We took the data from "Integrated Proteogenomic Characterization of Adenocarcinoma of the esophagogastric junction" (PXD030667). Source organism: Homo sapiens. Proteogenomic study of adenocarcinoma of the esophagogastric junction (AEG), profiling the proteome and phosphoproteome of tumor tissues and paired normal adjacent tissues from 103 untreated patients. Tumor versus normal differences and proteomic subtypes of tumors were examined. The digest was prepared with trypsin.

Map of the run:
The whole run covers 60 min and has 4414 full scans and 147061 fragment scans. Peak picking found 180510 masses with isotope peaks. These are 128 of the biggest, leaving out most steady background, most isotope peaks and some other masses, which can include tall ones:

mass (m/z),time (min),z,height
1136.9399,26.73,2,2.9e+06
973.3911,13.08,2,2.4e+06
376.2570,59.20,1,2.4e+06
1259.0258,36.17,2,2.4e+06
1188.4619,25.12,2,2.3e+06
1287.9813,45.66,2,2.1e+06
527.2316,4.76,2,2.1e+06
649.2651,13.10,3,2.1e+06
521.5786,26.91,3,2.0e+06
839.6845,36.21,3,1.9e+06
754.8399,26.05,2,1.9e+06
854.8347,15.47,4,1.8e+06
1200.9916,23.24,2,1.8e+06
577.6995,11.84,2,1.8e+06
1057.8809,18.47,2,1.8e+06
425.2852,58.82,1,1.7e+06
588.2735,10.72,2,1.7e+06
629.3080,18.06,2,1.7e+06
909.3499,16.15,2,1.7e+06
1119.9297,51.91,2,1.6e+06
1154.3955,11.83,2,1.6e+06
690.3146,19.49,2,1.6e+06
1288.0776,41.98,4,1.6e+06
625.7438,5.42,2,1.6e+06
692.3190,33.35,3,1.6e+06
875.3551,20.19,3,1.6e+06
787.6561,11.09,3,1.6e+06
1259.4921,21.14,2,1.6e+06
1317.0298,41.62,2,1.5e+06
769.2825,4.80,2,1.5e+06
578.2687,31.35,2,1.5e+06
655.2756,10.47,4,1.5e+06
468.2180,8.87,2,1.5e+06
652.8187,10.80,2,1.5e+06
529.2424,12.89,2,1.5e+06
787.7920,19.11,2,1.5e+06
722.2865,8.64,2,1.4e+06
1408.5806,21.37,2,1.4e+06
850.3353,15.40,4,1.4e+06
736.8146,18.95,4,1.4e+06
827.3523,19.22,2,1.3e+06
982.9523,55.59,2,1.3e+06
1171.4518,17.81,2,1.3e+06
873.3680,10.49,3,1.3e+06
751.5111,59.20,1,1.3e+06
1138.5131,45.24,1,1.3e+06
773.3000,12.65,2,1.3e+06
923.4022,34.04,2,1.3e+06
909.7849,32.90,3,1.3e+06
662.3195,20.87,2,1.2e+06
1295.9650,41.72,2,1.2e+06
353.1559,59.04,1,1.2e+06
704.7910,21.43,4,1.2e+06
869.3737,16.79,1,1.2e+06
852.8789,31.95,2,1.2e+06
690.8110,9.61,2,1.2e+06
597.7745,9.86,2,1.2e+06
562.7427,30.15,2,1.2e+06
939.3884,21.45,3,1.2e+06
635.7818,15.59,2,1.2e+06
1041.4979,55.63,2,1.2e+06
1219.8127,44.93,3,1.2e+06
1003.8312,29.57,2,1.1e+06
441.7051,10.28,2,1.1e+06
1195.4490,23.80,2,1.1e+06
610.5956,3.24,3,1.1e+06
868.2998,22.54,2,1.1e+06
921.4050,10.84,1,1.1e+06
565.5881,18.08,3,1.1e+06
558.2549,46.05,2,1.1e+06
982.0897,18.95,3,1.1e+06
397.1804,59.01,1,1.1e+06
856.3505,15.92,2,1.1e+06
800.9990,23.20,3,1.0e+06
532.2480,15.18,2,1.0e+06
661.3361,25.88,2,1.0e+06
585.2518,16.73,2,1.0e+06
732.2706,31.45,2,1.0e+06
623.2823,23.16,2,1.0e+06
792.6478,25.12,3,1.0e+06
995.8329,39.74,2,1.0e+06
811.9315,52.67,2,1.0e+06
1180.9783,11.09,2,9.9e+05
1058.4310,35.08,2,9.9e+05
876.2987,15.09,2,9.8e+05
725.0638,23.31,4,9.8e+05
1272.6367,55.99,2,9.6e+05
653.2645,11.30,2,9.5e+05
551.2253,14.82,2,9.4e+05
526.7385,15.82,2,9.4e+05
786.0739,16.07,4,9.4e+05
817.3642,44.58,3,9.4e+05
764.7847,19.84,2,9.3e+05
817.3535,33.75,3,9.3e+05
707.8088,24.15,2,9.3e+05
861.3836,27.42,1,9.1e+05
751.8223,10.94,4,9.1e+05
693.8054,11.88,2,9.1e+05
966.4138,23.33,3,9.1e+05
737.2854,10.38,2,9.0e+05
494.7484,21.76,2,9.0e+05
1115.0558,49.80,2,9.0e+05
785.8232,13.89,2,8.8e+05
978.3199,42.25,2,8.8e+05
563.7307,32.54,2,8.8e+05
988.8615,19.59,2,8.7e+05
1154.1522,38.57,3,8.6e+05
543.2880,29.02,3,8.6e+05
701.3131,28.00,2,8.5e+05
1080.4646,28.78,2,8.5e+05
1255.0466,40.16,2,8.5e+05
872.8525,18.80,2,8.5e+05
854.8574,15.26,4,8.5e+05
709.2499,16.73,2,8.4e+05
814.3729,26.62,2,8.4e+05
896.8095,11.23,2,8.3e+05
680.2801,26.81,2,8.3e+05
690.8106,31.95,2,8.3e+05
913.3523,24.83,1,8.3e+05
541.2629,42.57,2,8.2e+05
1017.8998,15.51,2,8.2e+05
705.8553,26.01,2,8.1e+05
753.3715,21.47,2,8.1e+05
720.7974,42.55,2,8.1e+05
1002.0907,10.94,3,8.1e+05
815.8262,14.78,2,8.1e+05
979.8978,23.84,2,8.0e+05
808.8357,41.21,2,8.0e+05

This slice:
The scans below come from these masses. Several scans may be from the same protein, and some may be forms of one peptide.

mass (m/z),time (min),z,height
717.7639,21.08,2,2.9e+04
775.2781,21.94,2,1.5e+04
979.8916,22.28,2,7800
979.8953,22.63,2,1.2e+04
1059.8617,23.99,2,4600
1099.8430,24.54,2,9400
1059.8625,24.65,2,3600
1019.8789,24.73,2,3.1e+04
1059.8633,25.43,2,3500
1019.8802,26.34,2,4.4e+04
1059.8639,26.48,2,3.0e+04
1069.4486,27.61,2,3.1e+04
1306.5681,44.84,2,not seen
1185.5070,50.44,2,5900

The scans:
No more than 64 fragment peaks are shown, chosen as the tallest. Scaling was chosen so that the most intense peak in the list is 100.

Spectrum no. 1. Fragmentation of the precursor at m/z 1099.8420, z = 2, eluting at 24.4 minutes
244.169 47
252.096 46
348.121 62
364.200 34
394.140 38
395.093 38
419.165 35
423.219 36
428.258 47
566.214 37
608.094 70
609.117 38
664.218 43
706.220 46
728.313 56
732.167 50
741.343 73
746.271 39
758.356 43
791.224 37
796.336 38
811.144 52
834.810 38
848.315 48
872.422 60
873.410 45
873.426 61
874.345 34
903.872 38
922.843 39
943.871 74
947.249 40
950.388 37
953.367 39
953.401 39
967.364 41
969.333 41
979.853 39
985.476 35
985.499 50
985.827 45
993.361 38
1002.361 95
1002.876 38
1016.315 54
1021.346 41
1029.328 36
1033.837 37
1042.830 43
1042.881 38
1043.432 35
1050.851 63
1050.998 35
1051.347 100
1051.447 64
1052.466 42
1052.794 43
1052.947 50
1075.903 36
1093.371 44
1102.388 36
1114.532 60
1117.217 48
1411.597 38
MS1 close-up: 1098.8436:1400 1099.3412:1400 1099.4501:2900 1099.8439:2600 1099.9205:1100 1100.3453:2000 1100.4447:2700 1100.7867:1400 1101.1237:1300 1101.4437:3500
Likeliest peptide: S(+79.97)AS(+79.97)SDT(+79.97)S(+79.97)EELNSQDSPPK
Confidence: 25%
Runners-up: S(+79.97)ASS(+79.97)DT(+79.97)S(+79.97)EELNSQDSPPK, 25%; S(+79.97)AS(+79.97)S(+79.97)DTS(+79.97)EELNSQDSPPK, 20%; S(+79.97)AS(+79.97)S(+79.97)DT(+79.97)SEELNSQDSPPK, 20%
Source protein: Na(+)/H(+) exchange regulatory cofactor NHE-RF1 (NHERF1, O14745)
Peak labels (top candidate):
244.169 47 y2
252.096 46 ?
348.121 62 ?
364.200 34 ?
394.140 38 ?
395.093 38 b4-H3PO4
419.165 35 ?
423.219 36 ?
428.258 47 y4
566.214 37 ?
608.094 70 b5
609.117 38 ?
664.218 43 ?
706.220 46 ?
728.313 56 ?
732.167 50 ?
741.343 73 y7-NH3
746.271 39 ?
758.356 43 y7
791.224 37 ?
796.336 38 ?
811.144 52 ?
834.810 38 ?
848.315 48 ?
872.422 60 y8
873.410 45 ?
873.426 61 y8 iso1
874.345 34 ?
903.872 38 ?
922.843 39 ?
943.871 74 ?
947.249 40 ?
950.388 37 ?
953.367 39 ?
953.401 39 ?
967.364 41 y17-H3PO4²⁺
969.333 41 ?
979.853 39 ?
985.476 35 ?
985.499 50 y9
985.827 45 ?
993.361 38 ?
1002.361 95 ?
1002.876 38 ?
1016.315 54 ?
1021.346 41 ?
1029.328 36 ?
1033.837 37 ?
1042.830 43 ?
1042.881 38 ?
1043.432 35 ?
1050.851 63 prec-H3PO4²⁺
1050.998 35 ?
1051.347 100 prec-H3PO4²⁺ iso1
1051.447 64 ?
1052.466 42 ?
1052.794 43 ?
1052.947 50 ?
1075.903 36 ?
1093.371 44 ?
1102.388 36 ?
1114.532 60 y10
1117.217 48 ?
1411.597 38 ?

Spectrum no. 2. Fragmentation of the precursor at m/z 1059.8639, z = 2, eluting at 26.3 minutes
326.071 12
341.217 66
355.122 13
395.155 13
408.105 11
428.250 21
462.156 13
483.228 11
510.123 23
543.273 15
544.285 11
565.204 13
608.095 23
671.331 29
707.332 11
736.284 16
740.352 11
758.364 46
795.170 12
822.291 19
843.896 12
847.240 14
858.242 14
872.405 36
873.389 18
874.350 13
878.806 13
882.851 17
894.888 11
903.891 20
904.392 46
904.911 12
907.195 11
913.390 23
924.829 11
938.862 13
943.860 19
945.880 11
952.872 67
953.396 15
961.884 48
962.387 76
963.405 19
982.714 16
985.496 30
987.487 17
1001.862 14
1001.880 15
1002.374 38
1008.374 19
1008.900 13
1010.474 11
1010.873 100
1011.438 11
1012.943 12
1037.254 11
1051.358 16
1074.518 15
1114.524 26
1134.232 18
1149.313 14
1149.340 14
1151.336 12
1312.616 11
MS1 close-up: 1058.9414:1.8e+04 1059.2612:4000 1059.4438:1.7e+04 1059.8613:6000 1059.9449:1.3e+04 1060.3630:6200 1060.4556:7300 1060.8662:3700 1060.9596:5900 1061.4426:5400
Likeliest peptide: SAS(+79.97)S(+79.97)DTS(+79.97)EELNSQDSPPK
Confidence: 30%
Runners-up: S(+79.97)ASS(+79.97)DTS(+79.97)EELNSQDSPPK, 25%; S(+79.97)AS(+79.97)SDTS(+79.97)EELNSQDSPPK, 15%; S(+79.97)ASS(+79.97)DT(+79.97)SEELNSQDSPPK, 10%
Source protein: Na(+)/H(+) exchange regulatory cofactor NHE-RF1 (NHERF1, O14745)
Peak labels (top candidate):
326.071 12 b3
341.217 66 y3
355.122 13 ?
395.155 13 ?
408.105 11 ?
428.250 21 y4
462.156 13 ?
483.228 11 ?
510.123 23 b5-H3PO4
543.273 15 y5
544.285 11 ?
565.204 13 ?
608.095 23 b5
671.331 29 y6
707.332 11 y13-H3PO4²⁺
736.284 16 ?
740.352 11 y7-H2O
758.364 46 y7
795.170 12 ?
822.291 19 ?
843.896 12 ?
847.240 14 ?
858.242 14 ?
872.405 36 y8
873.389 18 ?
874.350 13 ?
878.806 13 ?
882.851 17 ?
894.888 11 ?
903.891 20 ?
904.392 46 ?
904.911 12 ?
907.195 11 b8-H3PO4
913.390 23 ?
924.829 11 ?
938.862 13 ?
943.860 19 ?
945.880 11 ?
952.872 67 ?
953.396 15 ?
961.884 48 ?
962.387 76 ?
963.405 19 ?
982.714 16 ?
985.496 30 y9
987.487 17 ?
1001.862 14 ?
1001.880 15 ?
1002.374 38 ?
1008.374 19 ?
1008.900 13 ?
1010.474 11 ?
1010.873 100 prec-H3PO4²⁺
1011.438 11 ?
1012.943 12 ?
1037.254 11 ?
1051.358 16 prec-NH3²⁺
1074.518 15 ?
1114.524 26 y10
1134.232 18 b9
1149.313 14 ?
1149.340 14 b10-H3PO4
1151.336 12 ?
1312.616 11 ?

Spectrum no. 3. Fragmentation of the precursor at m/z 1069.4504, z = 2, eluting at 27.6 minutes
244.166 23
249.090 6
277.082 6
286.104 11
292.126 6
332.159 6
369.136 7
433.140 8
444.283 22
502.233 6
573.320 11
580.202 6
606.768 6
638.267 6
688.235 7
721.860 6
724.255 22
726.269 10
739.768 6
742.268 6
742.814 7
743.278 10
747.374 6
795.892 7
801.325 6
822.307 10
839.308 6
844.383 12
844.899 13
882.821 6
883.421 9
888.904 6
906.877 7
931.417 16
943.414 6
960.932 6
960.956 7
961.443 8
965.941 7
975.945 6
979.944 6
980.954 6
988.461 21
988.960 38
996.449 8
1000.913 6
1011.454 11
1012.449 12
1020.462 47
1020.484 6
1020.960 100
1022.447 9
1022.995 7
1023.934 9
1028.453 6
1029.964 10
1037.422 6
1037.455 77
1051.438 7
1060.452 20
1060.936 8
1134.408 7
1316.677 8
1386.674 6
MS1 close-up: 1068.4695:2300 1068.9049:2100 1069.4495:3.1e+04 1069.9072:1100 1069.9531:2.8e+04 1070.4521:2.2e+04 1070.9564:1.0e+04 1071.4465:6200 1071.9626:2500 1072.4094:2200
Likeliest peptide: M(+15.99)ESSFGSPS(+79.97)KQESSESLPK
Confidence: 45%
Runners-up: M(+15.99)ESSFGS(+79.97)PSKQESSESLPK, 40%; M(+15.99)ESSFGSPSKQESS(+79.97)ESLPK, 5%; M(+15.99)ESSFGSPSKQES(+79.97)SESLPK, 5%
Source protein: Activating transcription factor 7-interacting protein 1 (ATF7IP, Q6VMQ6)
Peak labels (top candidate):
244.166 23 y2
249.090 6 a2
277.082 6 b2
286.104 11 ?
292.126 6 internal-SFG
332.159 6 ?
369.136 7 ?
433.140 8 b4-H2O
444.283 22 y4
502.233 6 ?
573.320 11 y5
580.202 6 b5-H2O
606.768 6 ?
638.267 6 ?
688.235 7 ?
721.860 6 y14-H3PO4²⁺
724.255 22 b7-H2O
726.269 10 ?
739.768 6 b13²⁺
742.268 6 b7
742.814 7 ?
743.278 10 ?
747.374 6 y7
795.892 7 ?
801.325 6 ?
822.307 10 ?
839.308 6 b8
844.383 12 y15²⁺
844.899 13 ?
882.821 6 b16-NH3²⁺
883.421 9 ?
888.904 6 ?
906.877 7 ?
931.417 16 y17²⁺
943.414 6 ?
960.932 6 ?
960.956 7 ?
961.443 8 ?
965.941 7 ?
975.945 6 ?
979.944 6 ?
980.954 6 ?
988.461 21 ?
988.960 38 ?
996.449 8 ?
1000.913 6 ?
1011.454 11 ?
1012.449 12 ?
1020.462 47 prec-H3PO4²⁺
1020.484 6 ?
1020.960 100 prec-H3PO4²⁺ iso1
1022.447 9 ?
1022.995 7 ?
1023.934 9 ?
1028.453 6 ?
1029.964 10 ?
1037.422 6 ?
1037.455 77 ?
1051.438 7 ?
1060.452 20 prec-H2O²⁺
1060.936 8 prec-NH3²⁺
1134.408 7 b10
1316.677 8 ?
1386.674 6 ?

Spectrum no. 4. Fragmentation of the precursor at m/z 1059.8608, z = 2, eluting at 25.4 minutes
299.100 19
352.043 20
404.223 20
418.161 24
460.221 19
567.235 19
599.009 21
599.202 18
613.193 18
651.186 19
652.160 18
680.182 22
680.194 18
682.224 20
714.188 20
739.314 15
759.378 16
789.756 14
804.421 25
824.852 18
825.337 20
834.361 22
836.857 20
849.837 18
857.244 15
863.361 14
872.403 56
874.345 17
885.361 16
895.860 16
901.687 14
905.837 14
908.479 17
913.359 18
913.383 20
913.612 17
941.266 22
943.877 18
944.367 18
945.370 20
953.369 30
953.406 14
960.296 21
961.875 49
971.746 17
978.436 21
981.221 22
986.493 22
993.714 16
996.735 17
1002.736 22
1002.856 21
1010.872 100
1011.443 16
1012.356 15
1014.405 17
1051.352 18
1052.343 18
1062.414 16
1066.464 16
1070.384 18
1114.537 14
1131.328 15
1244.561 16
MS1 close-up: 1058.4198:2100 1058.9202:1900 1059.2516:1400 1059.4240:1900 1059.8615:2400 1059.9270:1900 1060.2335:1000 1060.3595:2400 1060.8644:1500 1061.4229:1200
Likeliest peptide: S(+79.97)ASS(+79.97)DTS(+79.97)EELNSQDSPPK
Confidence: 10%
Runners-up: S(+79.97)ASS(+79.97)DT(+79.97)SEELNSQDSPPK, 5%; S(+79.97)AS(+79.97)S(+79.97)DTSEELNSQDSPPK, 5%; S(+79.97)ASSDT(+79.97)S(+79.97)EELNSQDSPPK, 5%
Source protein: Na(+)/H(+) exchange regulatory cofactor NHE-RF1 (NHERF1, O14745), if the peptide is right
Peak labels (top candidate):
299.100 19 ?
352.043 20 ?
404.223 20 ?
418.161 24 ?
460.221 19 ?
567.235 19 ?
599.009 21 ?
599.202 18 ?
613.193 18 ?
651.186 19 ?
652.160 18 ?
680.182 22 ?
680.194 18 ?
682.224 20 ?
714.188 20 ?
739.314 15 ?
759.378 16 ?
789.756 14 ?
804.421 25 ?
824.852 18 ?
825.337 20 ?
834.361 22 ?
836.857 20 ?
849.837 18 ?
857.244 15 ?
863.361 14 ?
872.403 56 y8
874.345 17 ?
885.361 16 ?
895.860 16 ?
901.687 14 ?
905.837 14 ?
908.479 17 ?
913.359 18 ?
913.383 20 ?
913.612 17 ?
941.266 22 ?
943.877 18 ?
944.367 18 ?
945.370 20 ?
953.369 30 ?
953.406 14 ?
960.296 21 ?
961.875 49 ?
971.746 17 ?
978.436 21 ?
981.221 22 ?
986.493 22 ?
993.714 16 ?
996.735 17 ?
1002.736 22 ?
1002.856 21 ?
1010.872 100 prec-H3PO4²⁺
1011.443 16 ?
1012.356 15 ?
1014.405 17 ?
1051.352 18 prec-NH3²⁺
1052.343 18 ?
1062.414 16 ?
1066.464 16 ?
1070.384 18 ?
1114.537 14 y10
1131.328 15 ?
1244.561 16 ?

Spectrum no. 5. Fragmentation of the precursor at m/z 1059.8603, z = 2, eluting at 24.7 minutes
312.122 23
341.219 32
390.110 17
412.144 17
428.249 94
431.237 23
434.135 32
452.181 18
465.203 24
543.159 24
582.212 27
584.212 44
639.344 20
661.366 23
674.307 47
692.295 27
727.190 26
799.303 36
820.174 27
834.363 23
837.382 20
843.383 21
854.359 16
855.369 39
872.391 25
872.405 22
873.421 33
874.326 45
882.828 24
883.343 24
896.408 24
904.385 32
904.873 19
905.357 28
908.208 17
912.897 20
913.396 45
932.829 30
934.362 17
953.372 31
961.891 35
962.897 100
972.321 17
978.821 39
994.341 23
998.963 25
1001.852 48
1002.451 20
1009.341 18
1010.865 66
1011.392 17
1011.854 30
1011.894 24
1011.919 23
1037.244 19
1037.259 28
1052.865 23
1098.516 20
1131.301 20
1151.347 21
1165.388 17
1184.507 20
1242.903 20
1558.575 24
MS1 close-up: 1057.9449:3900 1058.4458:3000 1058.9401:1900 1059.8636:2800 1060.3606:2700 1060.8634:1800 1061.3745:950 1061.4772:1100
Likeliest peptide: unidentified

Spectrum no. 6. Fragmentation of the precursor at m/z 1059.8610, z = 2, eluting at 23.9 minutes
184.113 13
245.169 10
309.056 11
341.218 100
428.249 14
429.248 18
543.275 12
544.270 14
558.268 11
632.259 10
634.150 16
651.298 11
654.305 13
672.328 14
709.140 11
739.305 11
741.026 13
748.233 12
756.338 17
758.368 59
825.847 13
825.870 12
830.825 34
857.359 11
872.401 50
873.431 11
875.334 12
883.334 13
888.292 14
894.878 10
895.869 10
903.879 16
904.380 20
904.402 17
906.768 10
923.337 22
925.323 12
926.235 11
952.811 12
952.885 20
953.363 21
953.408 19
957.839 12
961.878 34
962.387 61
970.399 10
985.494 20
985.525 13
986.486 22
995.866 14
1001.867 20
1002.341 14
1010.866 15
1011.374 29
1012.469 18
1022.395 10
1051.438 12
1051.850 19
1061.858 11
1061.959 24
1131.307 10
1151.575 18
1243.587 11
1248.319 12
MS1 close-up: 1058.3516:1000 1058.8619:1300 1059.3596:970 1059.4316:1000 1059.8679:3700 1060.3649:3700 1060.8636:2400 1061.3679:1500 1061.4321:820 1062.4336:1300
Likeliest peptide: S(+79.97)ASS(+79.97)DTS(+79.97)EELNSQDSPPK
Confidence: 20%
Runners-up: S(+79.97)AS(+79.97)SDTS(+79.97)EELNSQDSPPK, 15%; SAS(+79.97)S(+79.97)DTS(+79.97)EELNSQDSPPK, 15%; SASS(+79.97)DT(+79.97)S(+79.97)EELNSQDSPPK, 5%
Source protein: Na(+)/H(+) exchange regulatory cofactor NHE-RF1 (NHERF1, O14745), if the peptide is right
Peak labels (top candidate):
184.113 13 ?
245.169 10 ?
309.056 11 ?
341.218 100 y3
428.249 14 y4
429.248 18 ?
543.275 12 y5
544.270 14 ?
558.268 11 ?
632.259 10 ?
634.150 16 ?
651.298 11 ?
654.305 13 y6-NH3
672.328 14 ?
709.140 11 b6
739.305 11 ?
741.026 13 ?
748.233 12 ?
756.338 17 ?
758.368 59 y7
825.847 13 ?
825.870 12 ?
830.825 34 ?
857.359 11 ?
872.401 50 y8
873.431 11 ?
875.334 12 ?
883.334 13 ?
888.292 14 ?
894.878 10 ?
895.869 10 ?
903.879 16 ?
904.380 20 ?
904.402 17 ?
906.768 10 ?
923.337 22 ?
925.323 12 ?
926.235 11 ?
952.811 12 ?
952.885 20 ?
953.363 21 ?
953.408 19 ?
957.839 12 ?
961.878 34 ?
962.387 61 ?
970.399 10 ?
985.494 20 y9
985.525 13 ?
986.486 22 ?
995.866 14 ?
1001.867 20 ?
1002.341 14 ?
1010.866 15 prec-H3PO4²⁺
1011.374 29 prec-H3PO4²⁺ iso1
1012.469 18 ?
1022.395 10 ?
1051.438 12 ?
1051.850 19 ?
1061.858 11 ?
1061.959 24 ?
1131.307 10 ?
1151.575 18 ?
1243.587 11 y11
1248.319 12 ?

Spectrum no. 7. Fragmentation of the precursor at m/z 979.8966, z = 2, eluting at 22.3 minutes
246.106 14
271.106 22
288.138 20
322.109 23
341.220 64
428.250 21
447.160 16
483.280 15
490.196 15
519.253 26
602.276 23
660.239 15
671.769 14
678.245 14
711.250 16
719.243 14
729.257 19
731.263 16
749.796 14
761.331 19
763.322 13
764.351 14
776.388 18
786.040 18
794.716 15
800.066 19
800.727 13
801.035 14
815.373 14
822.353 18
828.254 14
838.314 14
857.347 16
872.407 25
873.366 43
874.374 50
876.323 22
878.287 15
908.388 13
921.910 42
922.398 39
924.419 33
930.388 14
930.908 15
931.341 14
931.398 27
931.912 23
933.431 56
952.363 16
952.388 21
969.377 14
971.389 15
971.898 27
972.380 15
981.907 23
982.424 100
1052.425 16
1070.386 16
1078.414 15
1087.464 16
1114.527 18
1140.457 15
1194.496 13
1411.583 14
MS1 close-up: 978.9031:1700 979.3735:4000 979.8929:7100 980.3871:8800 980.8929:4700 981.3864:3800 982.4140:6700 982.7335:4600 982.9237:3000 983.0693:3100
Likeliest peptide: SASSDT(+79.97)SEELNSQDSPPK
Confidence: 25%
Runners-up: S(+79.97)ASSDTSEELNSQDSPPK, 20%; SASSDTS(+79.97)EELNSQDSPPK, 20%; SASS(+79.97)DTSEELNSQDSPPK, 10%
Source protein: Na(+)/H(+) exchange regulatory cofactor NHE-RF1 (NHERF1, O14745), if the peptide is right
Peak labels (top candidate):
246.106 14 b3
271.106 22 ?
288.138 20 ?
322.109 23 ?
341.220 64 y3
428.250 21 y4
447.160 16 ?
483.280 15 ?
490.196 15 ?
519.253 26 ?
602.276 23 ?
660.239 15 ?
671.769 14 ?
678.245 14 ?
711.250 16 ?
719.243 14 ?
729.257 19 ?
731.263 16 ?
749.796 14 ?
761.331 19 ?
763.322 13 ?
764.351 14 ?
776.388 18 ?
786.040 18 ?
794.716 15 ?
800.066 19 ?
800.727 13 ?
801.035 14 ?
815.373 14 ?
822.353 18 ?
828.254 14 ?
838.314 14 ?
857.347 16 y15²⁺
872.407 25 y8
873.366 43 ?
874.374 50 ?
876.323 22 b9-H3PO4
878.287 15 ?
908.388 13 ?
921.910 42 ?
922.398 39 ?
924.419 33 ?
930.388 14 ?
930.908 15 prec-H3PO4²⁺
931.341 14 ?
931.398 27 ?
931.912 23 ?
933.431 56 ?
952.363 16 ?
952.388 21 ?
969.377 14 ?
971.389 15 prec-NH3²⁺
971.898 27 prec-NH3²⁺ iso1
972.380 15 ?
981.907 23 ?
982.424 100 ?
1052.425 16 ?
1070.386 16 ?
1078.414 15 ?
1087.464 16 ?
1114.527 18 y10
1140.457 15 ?
1194.496 13 ?
1411.583 14 ?

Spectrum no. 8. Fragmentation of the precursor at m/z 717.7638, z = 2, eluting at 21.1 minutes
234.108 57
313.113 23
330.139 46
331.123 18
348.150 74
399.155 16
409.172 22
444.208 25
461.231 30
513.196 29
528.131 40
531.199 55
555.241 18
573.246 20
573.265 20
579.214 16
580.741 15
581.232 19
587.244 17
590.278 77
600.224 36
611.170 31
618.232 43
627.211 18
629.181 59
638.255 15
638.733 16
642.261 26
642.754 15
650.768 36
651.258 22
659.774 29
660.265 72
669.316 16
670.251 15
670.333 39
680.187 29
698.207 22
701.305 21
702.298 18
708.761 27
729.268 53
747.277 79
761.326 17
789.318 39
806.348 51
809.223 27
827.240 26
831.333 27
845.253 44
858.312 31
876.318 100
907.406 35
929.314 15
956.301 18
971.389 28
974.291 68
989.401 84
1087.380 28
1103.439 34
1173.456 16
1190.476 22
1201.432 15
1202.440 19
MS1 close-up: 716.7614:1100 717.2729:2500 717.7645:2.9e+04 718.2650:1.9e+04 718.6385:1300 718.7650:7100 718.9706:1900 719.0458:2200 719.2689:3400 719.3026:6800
Likeliest peptide: S(+79.97)ASSDTSEELNSQ
Confidence: 60%
Runners-up: SAS(+79.97)SDTSEELNSQ, 20%; SASS(+79.97)DTSEELNSQ, 15%
Source protein: Na(+)/H(+) exchange regulatory cofactor NHE-RF1 (NHERF1, O14745)
Peak labels (top candidate):
234.108 57 y2
313.113 23 ?
330.139 46 y3-H2O
331.123 18 y3-NH3
348.150 74 y3
399.155 16 ?
409.172 22 ?
444.208 25 y4-NH3
461.231 30 y4
513.196 29 ?
528.131 40 b5
531.199 55 b6-H3PO4
555.241 18 ?
573.246 20 y5-NH3
573.265 20 ?
579.214 16 ?
580.741 15 ?
581.232 19 ?
587.244 17 ?
590.278 77 y5
600.224 36 ?
611.170 31 b6-H2O
618.232 43 b7-H3PO4
627.211 18 ?
629.181 59 b6
638.255 15 ?
638.733 16 ?
642.261 26 ?
642.754 15 ?
650.768 36 ?
651.258 22 ?
659.774 29 ?
660.265 72 ?
669.316 16 ?
670.251 15 ?
670.333 39 ?
680.187 29 ?
698.207 22 b7-H2O
701.305 21 y6-H2O
702.298 18 y6-NH3
708.761 27 prec-H2O²⁺
729.268 53 ?
747.277 79 b8-H3PO4
761.326 17 ?
789.318 39 y7-NH3
806.348 51 y7
809.223 27 ?
827.240 26 b8-H2O
831.333 27 ?
845.253 44 b8
858.312 31 ?
876.318 100 b9-H3PO4
907.406 35 y8
929.314 15 ?
956.301 18 b9-H2O
971.389 28 ?
974.291 68 b9
989.401 84 b10-H3PO4
1087.380 28 b10
1103.439 34 b11-H3PO4
1173.456 16 ?
1190.476 22 b12-H3PO4
1201.432 15 b11
1202.440 19 b11 iso1

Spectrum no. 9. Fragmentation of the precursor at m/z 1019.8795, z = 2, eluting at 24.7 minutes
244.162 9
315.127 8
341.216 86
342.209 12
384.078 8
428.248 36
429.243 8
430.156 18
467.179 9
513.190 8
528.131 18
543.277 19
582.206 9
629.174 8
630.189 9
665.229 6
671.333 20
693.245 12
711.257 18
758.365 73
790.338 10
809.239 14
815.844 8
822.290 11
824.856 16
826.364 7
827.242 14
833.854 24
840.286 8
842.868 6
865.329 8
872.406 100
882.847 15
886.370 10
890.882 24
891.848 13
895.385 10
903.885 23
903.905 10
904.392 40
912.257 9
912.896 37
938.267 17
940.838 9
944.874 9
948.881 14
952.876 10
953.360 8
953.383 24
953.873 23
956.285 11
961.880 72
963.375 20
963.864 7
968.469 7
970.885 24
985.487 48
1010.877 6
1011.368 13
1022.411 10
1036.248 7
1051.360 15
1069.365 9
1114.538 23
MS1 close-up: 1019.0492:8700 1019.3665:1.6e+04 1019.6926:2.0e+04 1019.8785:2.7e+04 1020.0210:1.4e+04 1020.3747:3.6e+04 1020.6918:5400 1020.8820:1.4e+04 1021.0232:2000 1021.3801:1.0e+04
Likeliest peptide: SASS(+79.97)DTS(+79.97)EELNSQDSPPK
Confidence: 65%
Runners-up: SAS(+79.97)SDTS(+79.97)EELNSQDSPPK, 20%; SASS(+79.97)DT(+79.97)SEELNSQDSPPK, 10%
Source protein: Na(+)/H(+) exchange regulatory cofactor NHE-RF1 (NHERF1, O14745)
Peak labels (top candidate):
244.162 9 y2
315.127 8 b4-H3PO4
341.216 86 y3
342.209 12 ?
384.078 8 internal-S(+79.97)DT
428.248 36 y4
429.243 8 ?
430.156 18 b5-H3PO4
467.179 9 ?
513.190 8 ?
528.131 18 b5
543.277 19 y5
582.206 9 ?
629.174 8 b6
630.189 9 ?
665.229 6 ?
671.333 20 y6
693.245 12 ?
711.257 18 ?
758.365 73 y7
790.338 10 ?
809.239 14 ?
815.844 8 ?
822.290 11 ?
824.856 16 ?
826.364 7 ?
827.242 14 b8-H3PO4
833.854 24 ?
840.286 8 ?
842.868 6 ?
865.329 8 ?
872.406 100 y8
882.847 15 ?
886.370 10 ?
890.882 24 ?
891.848 13 y16-H3PO4²⁺
895.385 10 ?
903.885 23 ?
903.905 10 ?
904.392 40 ?
912.257 9 ?
912.896 37 ?
938.267 17 ?
940.838 9 y16²⁺
944.874 9 ?
948.881 14 ?
952.876 10 ?
953.360 8 ?
953.383 24 ?
953.873 23 ?
956.285 11 b9-H3PO4
961.880 72 ?
963.375 20 ?
963.864 7 ?
968.469 7 y9-NH3
970.885 24 prec-H3PO4²⁺
985.487 48 y9
1010.877 6 prec-H2O²⁺
1011.368 13 prec-NH3²⁺
1022.411 10 ?
1036.248 7 b9-H2O
1051.360 15 ?
1069.365 9 b10-H3PO4
1114.538 23 y10

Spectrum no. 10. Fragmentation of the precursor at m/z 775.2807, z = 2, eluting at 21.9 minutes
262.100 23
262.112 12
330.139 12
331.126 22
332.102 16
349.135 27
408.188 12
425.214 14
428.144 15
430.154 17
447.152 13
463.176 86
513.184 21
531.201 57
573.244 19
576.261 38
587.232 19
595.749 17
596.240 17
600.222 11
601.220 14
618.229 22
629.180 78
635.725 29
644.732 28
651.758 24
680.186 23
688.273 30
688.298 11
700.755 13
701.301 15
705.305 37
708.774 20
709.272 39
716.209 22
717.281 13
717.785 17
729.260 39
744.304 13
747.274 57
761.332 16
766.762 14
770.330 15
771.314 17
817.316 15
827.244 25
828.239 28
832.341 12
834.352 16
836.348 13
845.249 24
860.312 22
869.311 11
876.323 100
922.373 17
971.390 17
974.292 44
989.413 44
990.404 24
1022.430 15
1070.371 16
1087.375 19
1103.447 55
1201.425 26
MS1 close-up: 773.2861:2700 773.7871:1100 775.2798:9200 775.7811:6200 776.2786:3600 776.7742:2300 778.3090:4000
Likeliest peptide: S(+79.97)ASSDTSEELNSQD
Confidence: 75%
Runners-up: SAS(+79.97)SDTSEELNSQD, 10%; SASS(+79.97)DTSEELNSQD, 10%
Source protein: Na(+)/H(+) exchange regulatory cofactor NHE-RF1 (NHERF1, O14745)
Peak labels (top candidate):
262.100 23 y2
262.112 12 ?
330.139 12 internal-NSQ
331.126 22 y3-H2O
332.102 16 ?
349.135 27 y3
408.188 12 ?
425.214 14 ?
428.144 15 ?
430.154 17 b5-H3PO4
447.152 13 ?
463.176 86 y4
513.184 21 ?
531.201 57 b6-H3PO4
573.244 19 ?
576.261 38 y5
587.232 19 ?
595.749 17 ?
596.240 17 ?
600.222 11 ?
601.220 14 ?
618.229 22 b7-H3PO4
629.180 78 b6
635.725 29 ?
644.732 28 ?
651.758 24 ?
680.186 23 ?
688.273 30 y6-NH3
688.298 11 ?
700.755 13 ?
701.301 15 ?
705.305 37 y6
708.774 20 ?
709.272 39 ?
716.209 22 b7
717.281 13 ?
717.785 17 ?
729.260 39 ?
744.304 13 ?
747.274 57 b8-H3PO4
761.332 16 ?
766.762 14 prec-NH3²⁺
770.330 15 ?
771.314 17 ?
817.316 15 y7-NH3
827.244 25 b8-H2O
828.239 28 ?
832.341 12 ?
834.352 16 y7
836.348 13 ?
845.249 24 b8
860.312 22 ?
869.311 11 ?
876.323 100 b9-H3PO4
922.373 17 ?
971.390 17 ?
974.292 44 b9
989.413 44 b10-H3PO4
990.404 24 ?
1022.430 15 y9
1070.371 16 ?
1087.375 19 b10
1103.447 55 b11-H3PO4
1201.425 26 b11

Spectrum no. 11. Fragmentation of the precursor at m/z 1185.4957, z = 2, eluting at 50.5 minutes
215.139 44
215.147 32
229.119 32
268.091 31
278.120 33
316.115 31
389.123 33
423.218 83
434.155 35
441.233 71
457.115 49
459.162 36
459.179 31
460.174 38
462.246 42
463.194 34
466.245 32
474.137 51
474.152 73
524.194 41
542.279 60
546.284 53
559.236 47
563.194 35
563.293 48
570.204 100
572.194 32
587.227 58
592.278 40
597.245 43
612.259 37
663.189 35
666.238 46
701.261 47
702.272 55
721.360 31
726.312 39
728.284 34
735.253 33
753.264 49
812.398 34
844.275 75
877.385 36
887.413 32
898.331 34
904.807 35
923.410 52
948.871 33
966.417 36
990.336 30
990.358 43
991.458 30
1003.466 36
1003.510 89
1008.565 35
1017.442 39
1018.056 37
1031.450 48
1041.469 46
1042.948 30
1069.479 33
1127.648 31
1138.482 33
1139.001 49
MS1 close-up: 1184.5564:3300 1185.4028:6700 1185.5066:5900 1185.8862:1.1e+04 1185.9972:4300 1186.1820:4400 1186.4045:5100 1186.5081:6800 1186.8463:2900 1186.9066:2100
Likeliest peptide: QDDDLNC(+57.02)EPLS(+79.97)PHNITPEPV
Confidence: 90%
Source protein: Activating transcription factor 7-interacting protein 1 (ATF7IP, Q6VMQ6)
Peak labels:
215.139 44 y2
215.147 32 ?
229.119 32 ?
268.091 31 ?
278.120 33 ?
316.115 31 ?
389.123 33 ?
423.218 83 y4-H2O
434.155 35 ?
441.233 71 y4
457.115 49 b4-NH3
459.162 36 ?
459.179 31 ?
460.174 38 ?
462.246 42 internal-PHNI
463.194 34 ?
466.245 32 ?
474.137 51 ?
474.152 73 b4
524.194 41 ?
542.279 60 y5
546.284 53 ?
559.236 47 a5
563.194 35 ?
563.293 48 internal-PHNIT
570.204 100 b5-NH3
572.194 32 ?
587.227 58 b5
592.278 40 ?
597.245 43 ?
612.259 37 ?
663.189 35 ?
666.238 46 ?
701.261 47 b6
702.272 55 ?
721.360 31 ?
726.312 39 ?
728.284 34 ?
735.253 33 ?
753.264 49 ?
812.398 34 ?
844.275 75 b7-NH3
877.385 36 ?
887.413 32 ?
898.331 34 ?
904.807 35 ?
923.410 52 ?
948.871 33 ?
966.417 36 ?
990.336 30 b8
990.358 43 ?
991.458 30 ?
1003.466 36 ?
1003.510 89 y9
1008.565 35 ?
1017.442 39 ?
1018.056 37 ?
1031.450 48 ?
1041.469 46 ?
1042.948 30 ?
1069.479 33 ?
1127.648 31 ?
1138.482 33 ?
1139.001 49 ?

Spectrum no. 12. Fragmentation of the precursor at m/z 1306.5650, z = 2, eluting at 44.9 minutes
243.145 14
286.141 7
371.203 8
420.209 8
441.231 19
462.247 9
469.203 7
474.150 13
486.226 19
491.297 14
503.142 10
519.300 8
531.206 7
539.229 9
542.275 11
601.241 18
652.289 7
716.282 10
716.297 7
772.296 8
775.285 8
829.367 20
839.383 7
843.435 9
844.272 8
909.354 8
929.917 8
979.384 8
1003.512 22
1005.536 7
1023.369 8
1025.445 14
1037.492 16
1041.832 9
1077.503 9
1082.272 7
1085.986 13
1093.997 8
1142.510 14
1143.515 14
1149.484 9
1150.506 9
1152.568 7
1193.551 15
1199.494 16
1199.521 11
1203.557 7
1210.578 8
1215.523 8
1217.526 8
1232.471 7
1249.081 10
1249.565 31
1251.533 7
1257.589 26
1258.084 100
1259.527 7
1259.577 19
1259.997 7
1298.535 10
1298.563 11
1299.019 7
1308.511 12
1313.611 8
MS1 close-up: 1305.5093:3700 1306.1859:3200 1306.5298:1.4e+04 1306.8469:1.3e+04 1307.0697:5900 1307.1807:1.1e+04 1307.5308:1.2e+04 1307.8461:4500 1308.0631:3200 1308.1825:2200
Relative to scan 11, the neutral mass is about 242.14 Da heavier. Shared peaks include that scan's y4, y5 and y9. Shifted by that mass: scan 11's b4 to 716.282 (b6 here), b5 to 829.367 (b7 here), b8 to 1232.471 (b10 here).
Likeliest peptide: NKQDDDLNC(+57.02)EPLS(+79.97)PHNITPEPV
Confidence: 99%
Source protein: Activating transcription factor 7-interacting protein 1 (ATF7IP, Q6VMQ6)
Peak labels:
243.145 14 b2
286.141 7 ?
371.203 8 b3
420.209 8 ?
441.231 19 y4
462.247 9 ?
469.203 7 b4-NH3
474.150 13 ?
486.226 19 b4
491.297 14 ?
503.142 10 ?
519.300 8 ?
531.206 7 ?
539.229 9 ?
542.275 11 y5
601.241 18 ?
652.289 7 ?
716.282 10 b6
716.297 7 ?
772.296 8 ?
775.285 8 ?
829.367 20 b7
839.383 7 ?
843.435 9 ?
844.272 8 ?
909.354 8 ?
929.917 8 ?
979.384 8 b16²⁺
1003.512 22 y9
1005.536 7 ?
1023.369 8 ?
1025.445 14 ?
1037.492 16 ?
1041.832 9 ?
1077.503 9 ?
1082.272 7 ?
1085.986 13 b19-H3PO4²⁺
1093.997 8 ?
1142.510 14 ?
1143.515 14 ?
1149.484 9 ?
1150.506 9 b20-H3PO4²⁺
1152.568 7 ?
1193.551 15 ?
1199.494 16 b20²⁺
1199.521 11 ?
1203.557 7 ?
1210.578 8 ?
1215.523 8 ?
1217.526 8 ?
1232.471 7 b10
1249.081 10 ?
1249.565 31 y21²⁺
1251.533 7 ?
1257.589 26 prec-H3PO4²⁺
1258.084 100 ?
1259.527 7 ?
1259.577 19 ?
1259.997 7 ?
1298.535 10 ?
1298.563 11 ?
1299.019 7 ?
1308.511 12 ?
1313.611 8 ?

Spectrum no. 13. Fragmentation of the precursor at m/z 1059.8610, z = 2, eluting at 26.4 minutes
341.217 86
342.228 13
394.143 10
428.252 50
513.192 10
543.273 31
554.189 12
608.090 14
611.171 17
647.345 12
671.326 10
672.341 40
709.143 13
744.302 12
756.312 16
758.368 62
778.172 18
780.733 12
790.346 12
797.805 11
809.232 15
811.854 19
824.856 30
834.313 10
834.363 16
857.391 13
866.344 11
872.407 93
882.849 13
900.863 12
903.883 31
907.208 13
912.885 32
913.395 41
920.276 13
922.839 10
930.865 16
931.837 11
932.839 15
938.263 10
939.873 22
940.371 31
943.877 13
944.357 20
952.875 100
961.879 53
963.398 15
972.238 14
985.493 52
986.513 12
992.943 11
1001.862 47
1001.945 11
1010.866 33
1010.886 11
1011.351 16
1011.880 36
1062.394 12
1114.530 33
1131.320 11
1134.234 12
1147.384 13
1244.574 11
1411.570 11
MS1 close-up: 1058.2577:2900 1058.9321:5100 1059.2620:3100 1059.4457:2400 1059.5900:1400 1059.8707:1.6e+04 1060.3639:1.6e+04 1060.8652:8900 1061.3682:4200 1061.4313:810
Likeliest peptide: SAS(+79.97)S(+79.97)DTS(+79.97)EELNSQDSPPK
Confidence: 70%
Runners-up: S(+79.97)AS(+79.97)SDTS(+79.97)EELNSQDSPPK, 10%; S(+79.97)ASS(+79.97)DTS(+79.97)EELNSQDSPPK, 5%; SASS(+79.97)DT(+79.97)S(+79.97)EELNSQDSPPK, 5%
Source protein: Na(+)/H(+) exchange regulatory cofactor NHE-RF1 (NHERF1, O14745)
Peak labels (top candidate):
341.217 86 y3
342.228 13 ?
394.143 10 ?
428.252 50 y4
513.192 10 ?
543.273 31 y5
554.189 12 ?
608.090 14 b5
611.171 17 b6-H3PO4
647.345 12 ?
671.326 10 y6
672.341 40 ?
709.143 13 b6
744.302 12 ?
756.312 16 y13²⁺
758.368 62 y7
778.172 18 b7-H3PO4
780.733 12 ?
790.346 12 ?
797.805 11 ?
809.232 15 ?
811.854 19 ?
824.856 30 ?
834.313 10 ?
834.363 16 ?
857.391 13 ?
866.344 11 ?
872.407 93 y8
882.849 13 ?
900.863 12 ?
903.883 31 ?
907.208 13 b8-H3PO4
912.885 32 ?
913.395 41 ?
920.276 13 ?
922.839 10 ?
930.865 16 ?
931.837 11 y16-H3PO4²⁺
932.839 15 ?
938.263 10 ?
939.873 22 ?
940.371 31 ?
943.877 13 ?
944.357 20 ?
952.875 100 ?
961.879 53 ?
963.398 15 ?
972.238 14 ?
985.493 52 y9
986.513 12 ?
992.943 11 ?
1001.862 47 ?
1001.945 11 ?
1010.866 33 prec-H3PO4²⁺
1010.886 11 ?
1011.351 16 ?
1011.880 36 ?
1062.394 12 ?
1114.530 33 y10
1131.320 11 ?
1134.234 12 b9
1147.384 13 ?
1244.574 11 ?
1411.570 11 ?

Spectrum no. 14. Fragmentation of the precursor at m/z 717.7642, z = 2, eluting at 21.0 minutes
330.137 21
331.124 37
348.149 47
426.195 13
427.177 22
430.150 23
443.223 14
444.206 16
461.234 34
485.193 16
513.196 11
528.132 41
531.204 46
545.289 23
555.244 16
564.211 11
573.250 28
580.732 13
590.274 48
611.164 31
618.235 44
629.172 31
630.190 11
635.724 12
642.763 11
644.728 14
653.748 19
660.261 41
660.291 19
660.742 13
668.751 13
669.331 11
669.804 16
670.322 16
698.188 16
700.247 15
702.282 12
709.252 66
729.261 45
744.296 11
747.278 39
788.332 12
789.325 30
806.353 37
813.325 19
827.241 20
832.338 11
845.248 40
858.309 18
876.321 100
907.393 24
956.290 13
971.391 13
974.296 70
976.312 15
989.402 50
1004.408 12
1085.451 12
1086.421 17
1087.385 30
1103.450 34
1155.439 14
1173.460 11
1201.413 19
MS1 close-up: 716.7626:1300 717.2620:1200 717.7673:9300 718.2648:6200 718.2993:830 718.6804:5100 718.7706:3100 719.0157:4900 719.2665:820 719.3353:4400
Likeliest peptide: S(+79.97)ASSDTSEELNSQ
Confidence: 70%
Runners-up: SASS(+79.97)DTSEELNSQ, 15%; SAS(+79.97)SDTSEELNSQ, 15%
Source protein: Na(+)/H(+) exchange regulatory cofactor NHE-RF1 (NHERF1, O14745)
Peak labels (top candidate):
330.137 21 y3-H2O
331.124 37 y3-NH3
348.149 47 y3
426.195 13 ?
427.177 22 ?
430.150 23 b5-H3PO4
443.223 14 y4-H2O
444.206 16 y4-NH3
461.234 34 y4
485.193 16 ?
513.196 11 ?
528.132 41 b5
531.204 46 b6-H3PO4
545.289 23 ?
555.244 16 ?
564.211 11 ?
573.250 28 y5-NH3
580.732 13 ?
590.274 48 y5
611.164 31 b6-H2O
618.235 44 b7-H3PO4
629.172 31 b6
630.190 11 ?
635.724 12 ?
642.763 11 ?
644.728 14 ?
653.748 19 ?
660.261 41 ?
660.291 19 ?
660.742 13 ?
668.751 13 ?
669.331 11 ?
669.804 16 ?
670.322 16 ?
698.188 16 b7-H2O
700.247 15 ?
702.282 12 y6-NH3
709.252 66 prec-NH3²⁺
729.261 45 ?
744.296 11 ?
747.278 39 b8-H3PO4
788.332 12 y7-H2O
789.325 30 y7-NH3
806.353 37 y7
813.325 19 ?
827.241 20 b8-H2O
832.338 11 ?
845.248 40 b8
858.309 18 ?
876.321 100 b9-H3PO4
907.393 24 y8
956.290 13 b9-H2O
971.391 13 ?
974.296 70 b9
976.312 15 ?
989.402 50 b10-H3PO4
1004.408 12 y9-H2O
1085.451 12 ?
1086.421 17 ?
1087.385 30 b10
1103.450 34 b11-H3PO4
1155.439 14 ?
1173.460 11 ?
1201.413 19 b11

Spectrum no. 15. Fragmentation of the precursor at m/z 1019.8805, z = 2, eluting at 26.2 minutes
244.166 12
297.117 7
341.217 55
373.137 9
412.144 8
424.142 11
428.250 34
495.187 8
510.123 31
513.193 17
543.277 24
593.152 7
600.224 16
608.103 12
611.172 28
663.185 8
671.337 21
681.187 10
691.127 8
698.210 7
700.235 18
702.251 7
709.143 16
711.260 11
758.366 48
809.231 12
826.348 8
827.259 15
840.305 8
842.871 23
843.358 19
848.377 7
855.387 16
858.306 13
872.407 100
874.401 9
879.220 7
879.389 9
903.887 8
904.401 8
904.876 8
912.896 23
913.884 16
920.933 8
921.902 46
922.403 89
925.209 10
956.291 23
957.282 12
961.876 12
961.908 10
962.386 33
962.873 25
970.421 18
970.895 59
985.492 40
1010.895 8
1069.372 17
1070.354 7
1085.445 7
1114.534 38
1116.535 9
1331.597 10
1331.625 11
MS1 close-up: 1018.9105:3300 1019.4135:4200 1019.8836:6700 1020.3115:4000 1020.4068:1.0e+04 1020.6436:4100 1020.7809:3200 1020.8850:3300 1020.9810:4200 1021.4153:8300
Likeliest peptide: S(+79.97)ASS(+79.97)DTSEELNSQDSPPK
Confidence: 40%
Runners-up: S(+79.97)AS(+79.97)SDTSEELNSQDSPPK, 30%; SAS(+79.97)S(+79.97)DTSEELNSQDSPPK, 25%
Source protein: Na(+)/H(+) exchange regulatory cofactor NHE-RF1 (NHERF1, O14745)
Peak labels (top candidate):
244.166 12 y2
297.117 7 ?
341.217 55 y3
373.137 9 ?
412.144 8 ?
424.142 11 ?
428.250 34 y4
495.187 8 ?
510.123 31 b5-H3PO4
513.193 17 ?
543.277 24 y5
593.152 7 ?
600.224 16 ?
608.103 12 b5
611.172 28 b6-H3PO4
663.185 8 ?
671.337 21 y6
681.187 10 ?
691.127 8 b6-H2O
698.210 7 ?
700.235 18 ?
702.251 7 ?
709.143 16 b6
711.260 11 ?
758.366 48 y7
809.231 12 ?
826.348 8 ?
827.259 15 ?
840.305 8 ?
842.871 23 ?
843.358 19 ?
848.377 7 ?
855.387 16 y8-NH3
858.306 13 ?
872.407 100 y8
874.401 9 ?
879.220 7 ?
879.389 9 ?
903.887 8 ?
904.401 8 ?
904.876 8 ?
912.896 23 ?
913.884 16 ?
920.933 8 ?
921.902 46 ?
922.403 89 ?
925.209 10 b8
956.291 23 b9-H3PO4
957.282 12 ?
961.876 12 ?
961.908 10 ?
962.386 33 ?
962.873 25 ?
970.421 18 ?
970.895 59 prec-H3PO4²⁺
985.492 40 y9
1010.895 8 ?
1069.372 17 b10-H3PO4
1070.354 7 ?
1085.445 7 ?
1114.534 38 y10
1116.535 9 ?
1331.597 10 ?
1331.625 11 ?

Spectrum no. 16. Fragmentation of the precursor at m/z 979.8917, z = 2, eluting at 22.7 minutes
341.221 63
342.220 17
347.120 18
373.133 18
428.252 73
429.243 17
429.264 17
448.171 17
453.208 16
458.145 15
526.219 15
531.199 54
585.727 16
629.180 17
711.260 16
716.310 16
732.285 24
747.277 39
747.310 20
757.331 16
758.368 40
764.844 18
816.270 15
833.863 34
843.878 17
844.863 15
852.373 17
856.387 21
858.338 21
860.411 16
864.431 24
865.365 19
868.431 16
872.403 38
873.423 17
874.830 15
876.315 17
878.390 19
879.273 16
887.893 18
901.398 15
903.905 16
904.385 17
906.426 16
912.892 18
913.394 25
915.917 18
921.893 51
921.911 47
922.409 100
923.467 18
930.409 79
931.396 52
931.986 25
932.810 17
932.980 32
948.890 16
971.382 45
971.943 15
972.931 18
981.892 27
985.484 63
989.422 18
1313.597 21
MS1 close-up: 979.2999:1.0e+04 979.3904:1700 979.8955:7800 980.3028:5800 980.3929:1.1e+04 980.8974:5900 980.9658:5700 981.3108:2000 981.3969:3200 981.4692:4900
Likeliest peptide: SASSDT(+79.97)SEELNSQDSPPK
Confidence: 50%
Runners-up: SASSDTS(+79.97)EELNSQDSPPK, 30%; S(+79.97)ASSDTSEELNSQDSPPK, 10%
Source protein: Na(+)/H(+) exchange regulatory cofactor NHE-RF1 (NHERF1, O14745)
Peak labels (top candidate):
341.221 63 y3
342.220 17 ?
347.120 18 ?
373.133 18 ?
428.252 73 y4
429.243 17 ?
429.264 17 ?
448.171 17 b5
453.208 16 ?
458.145 15 ?
526.219 15 ?
531.199 54 b6-H3PO4
585.727 16 ?
629.180 17 b6
711.260 16 ?
716.310 16 ?
732.285 24 ?
747.277 39 b8-H3PO4
747.310 20 y13-H2O²⁺
757.331 16 ?
758.368 40 y7
764.844 18 y14-H3PO4²⁺
816.270 15 ?
833.863 34 ?
843.878 17 ?
844.863 15 ?
852.373 17 ?
856.387 21 ?
858.338 21 ?
860.411 16 ?
864.431 24 ?
865.365 19 ?
868.431 16 ?
872.403 38 y8
873.423 17 ?
874.830 15 ?
876.315 17 b9-H3PO4
878.390 19 ?
879.273 16 ?
887.893 18 ?
901.398 15 ?
903.905 16 ?
904.385 17 ?
906.426 16 ?
912.892 18 ?
913.394 25 ?
915.917 18 ?
921.893 51 ?
921.911 47 ?
922.409 100 ?
923.467 18 ?
930.409 79 ?
931.396 52 ?
931.986 25 ?
932.810 17 ?
932.980 32 ?
948.890 16 ?
971.382 45 prec-NH3²⁺
971.943 15 ?
972.931 18 ?
981.892 27 ?
985.484 63 y9
989.422 18 b10-H3PO4
1313.597 21 y12-NH3

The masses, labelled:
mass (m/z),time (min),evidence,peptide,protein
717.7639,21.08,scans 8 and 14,S(+79.97)ASSDTSEELNSQ (site uncertain),NHERF1
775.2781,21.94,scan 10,S(+79.97)ASSDTSEELNSQD (site uncertain),NHERF1
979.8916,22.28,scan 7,SASSDT(+79.97)SEELNSQDSPPK (only a guess),"NHERF1, if the peptide is right"
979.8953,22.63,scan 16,SASSDT(+79.97)SEELNSQDSPPK (site uncertain),NHERF1
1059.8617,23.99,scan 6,S(+79.97)ASS(+79.97)DTS(+79.97)EELNSQDSPPK (only a guess),"NHERF1, if the peptide is right"
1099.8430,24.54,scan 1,S(+79.97)AS(+79.97)SDT(+79.97)S(+79.97)EELNSQDSPPK (site uncertain),NHERF1
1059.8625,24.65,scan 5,unassigned,-
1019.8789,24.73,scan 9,SASS(+79.97)DTS(+79.97)EELNSQDSPPK (site uncertain),NHERF1
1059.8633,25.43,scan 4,S(+79.97)ASS(+79.97)DTS(+79.97)EELNSQDSPPK (only a guess),"NHERF1, if the peptide is right"
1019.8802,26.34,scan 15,S(+79.97)ASS(+79.97)DTSEELNSQDSPPK (site uncertain),NHERF1
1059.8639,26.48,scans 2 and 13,SAS(+79.97)S(+79.97)DTS(+79.97)EELNSQDSPPK (site uncertain),NHERF1
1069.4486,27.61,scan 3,M(+15.99)ESSFGSPS(+79.97)KQESSESLPK (site uncertain),ATF7IP
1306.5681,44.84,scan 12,NKQDDDLNC(+57.02)EPLS(+79.97)PHNITPEPV,ATF7IP
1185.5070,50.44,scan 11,QDDDLNC(+57.02)EPLS(+79.97)PHNITPEPV,ATF7IP

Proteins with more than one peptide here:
- Scans 1, 2, 8, 9, 10, 13, 14, 15 and 16: 3 peptides of Na(+)/H(+) exchange regulatory cofactor NHE-RF1 (NHERF1, O14745). These scans cover residues 288-305 of its 358 residues. Scans 4, 6 and 7 may belong here too.
- Scans 3, 11 and 12: 3 peptides of Activating transcription factor 7-interacting protein 1 (ATF7IP, Q6VMQ6). These scans cover residues 101-122 and 471-489 of its 1270 residues.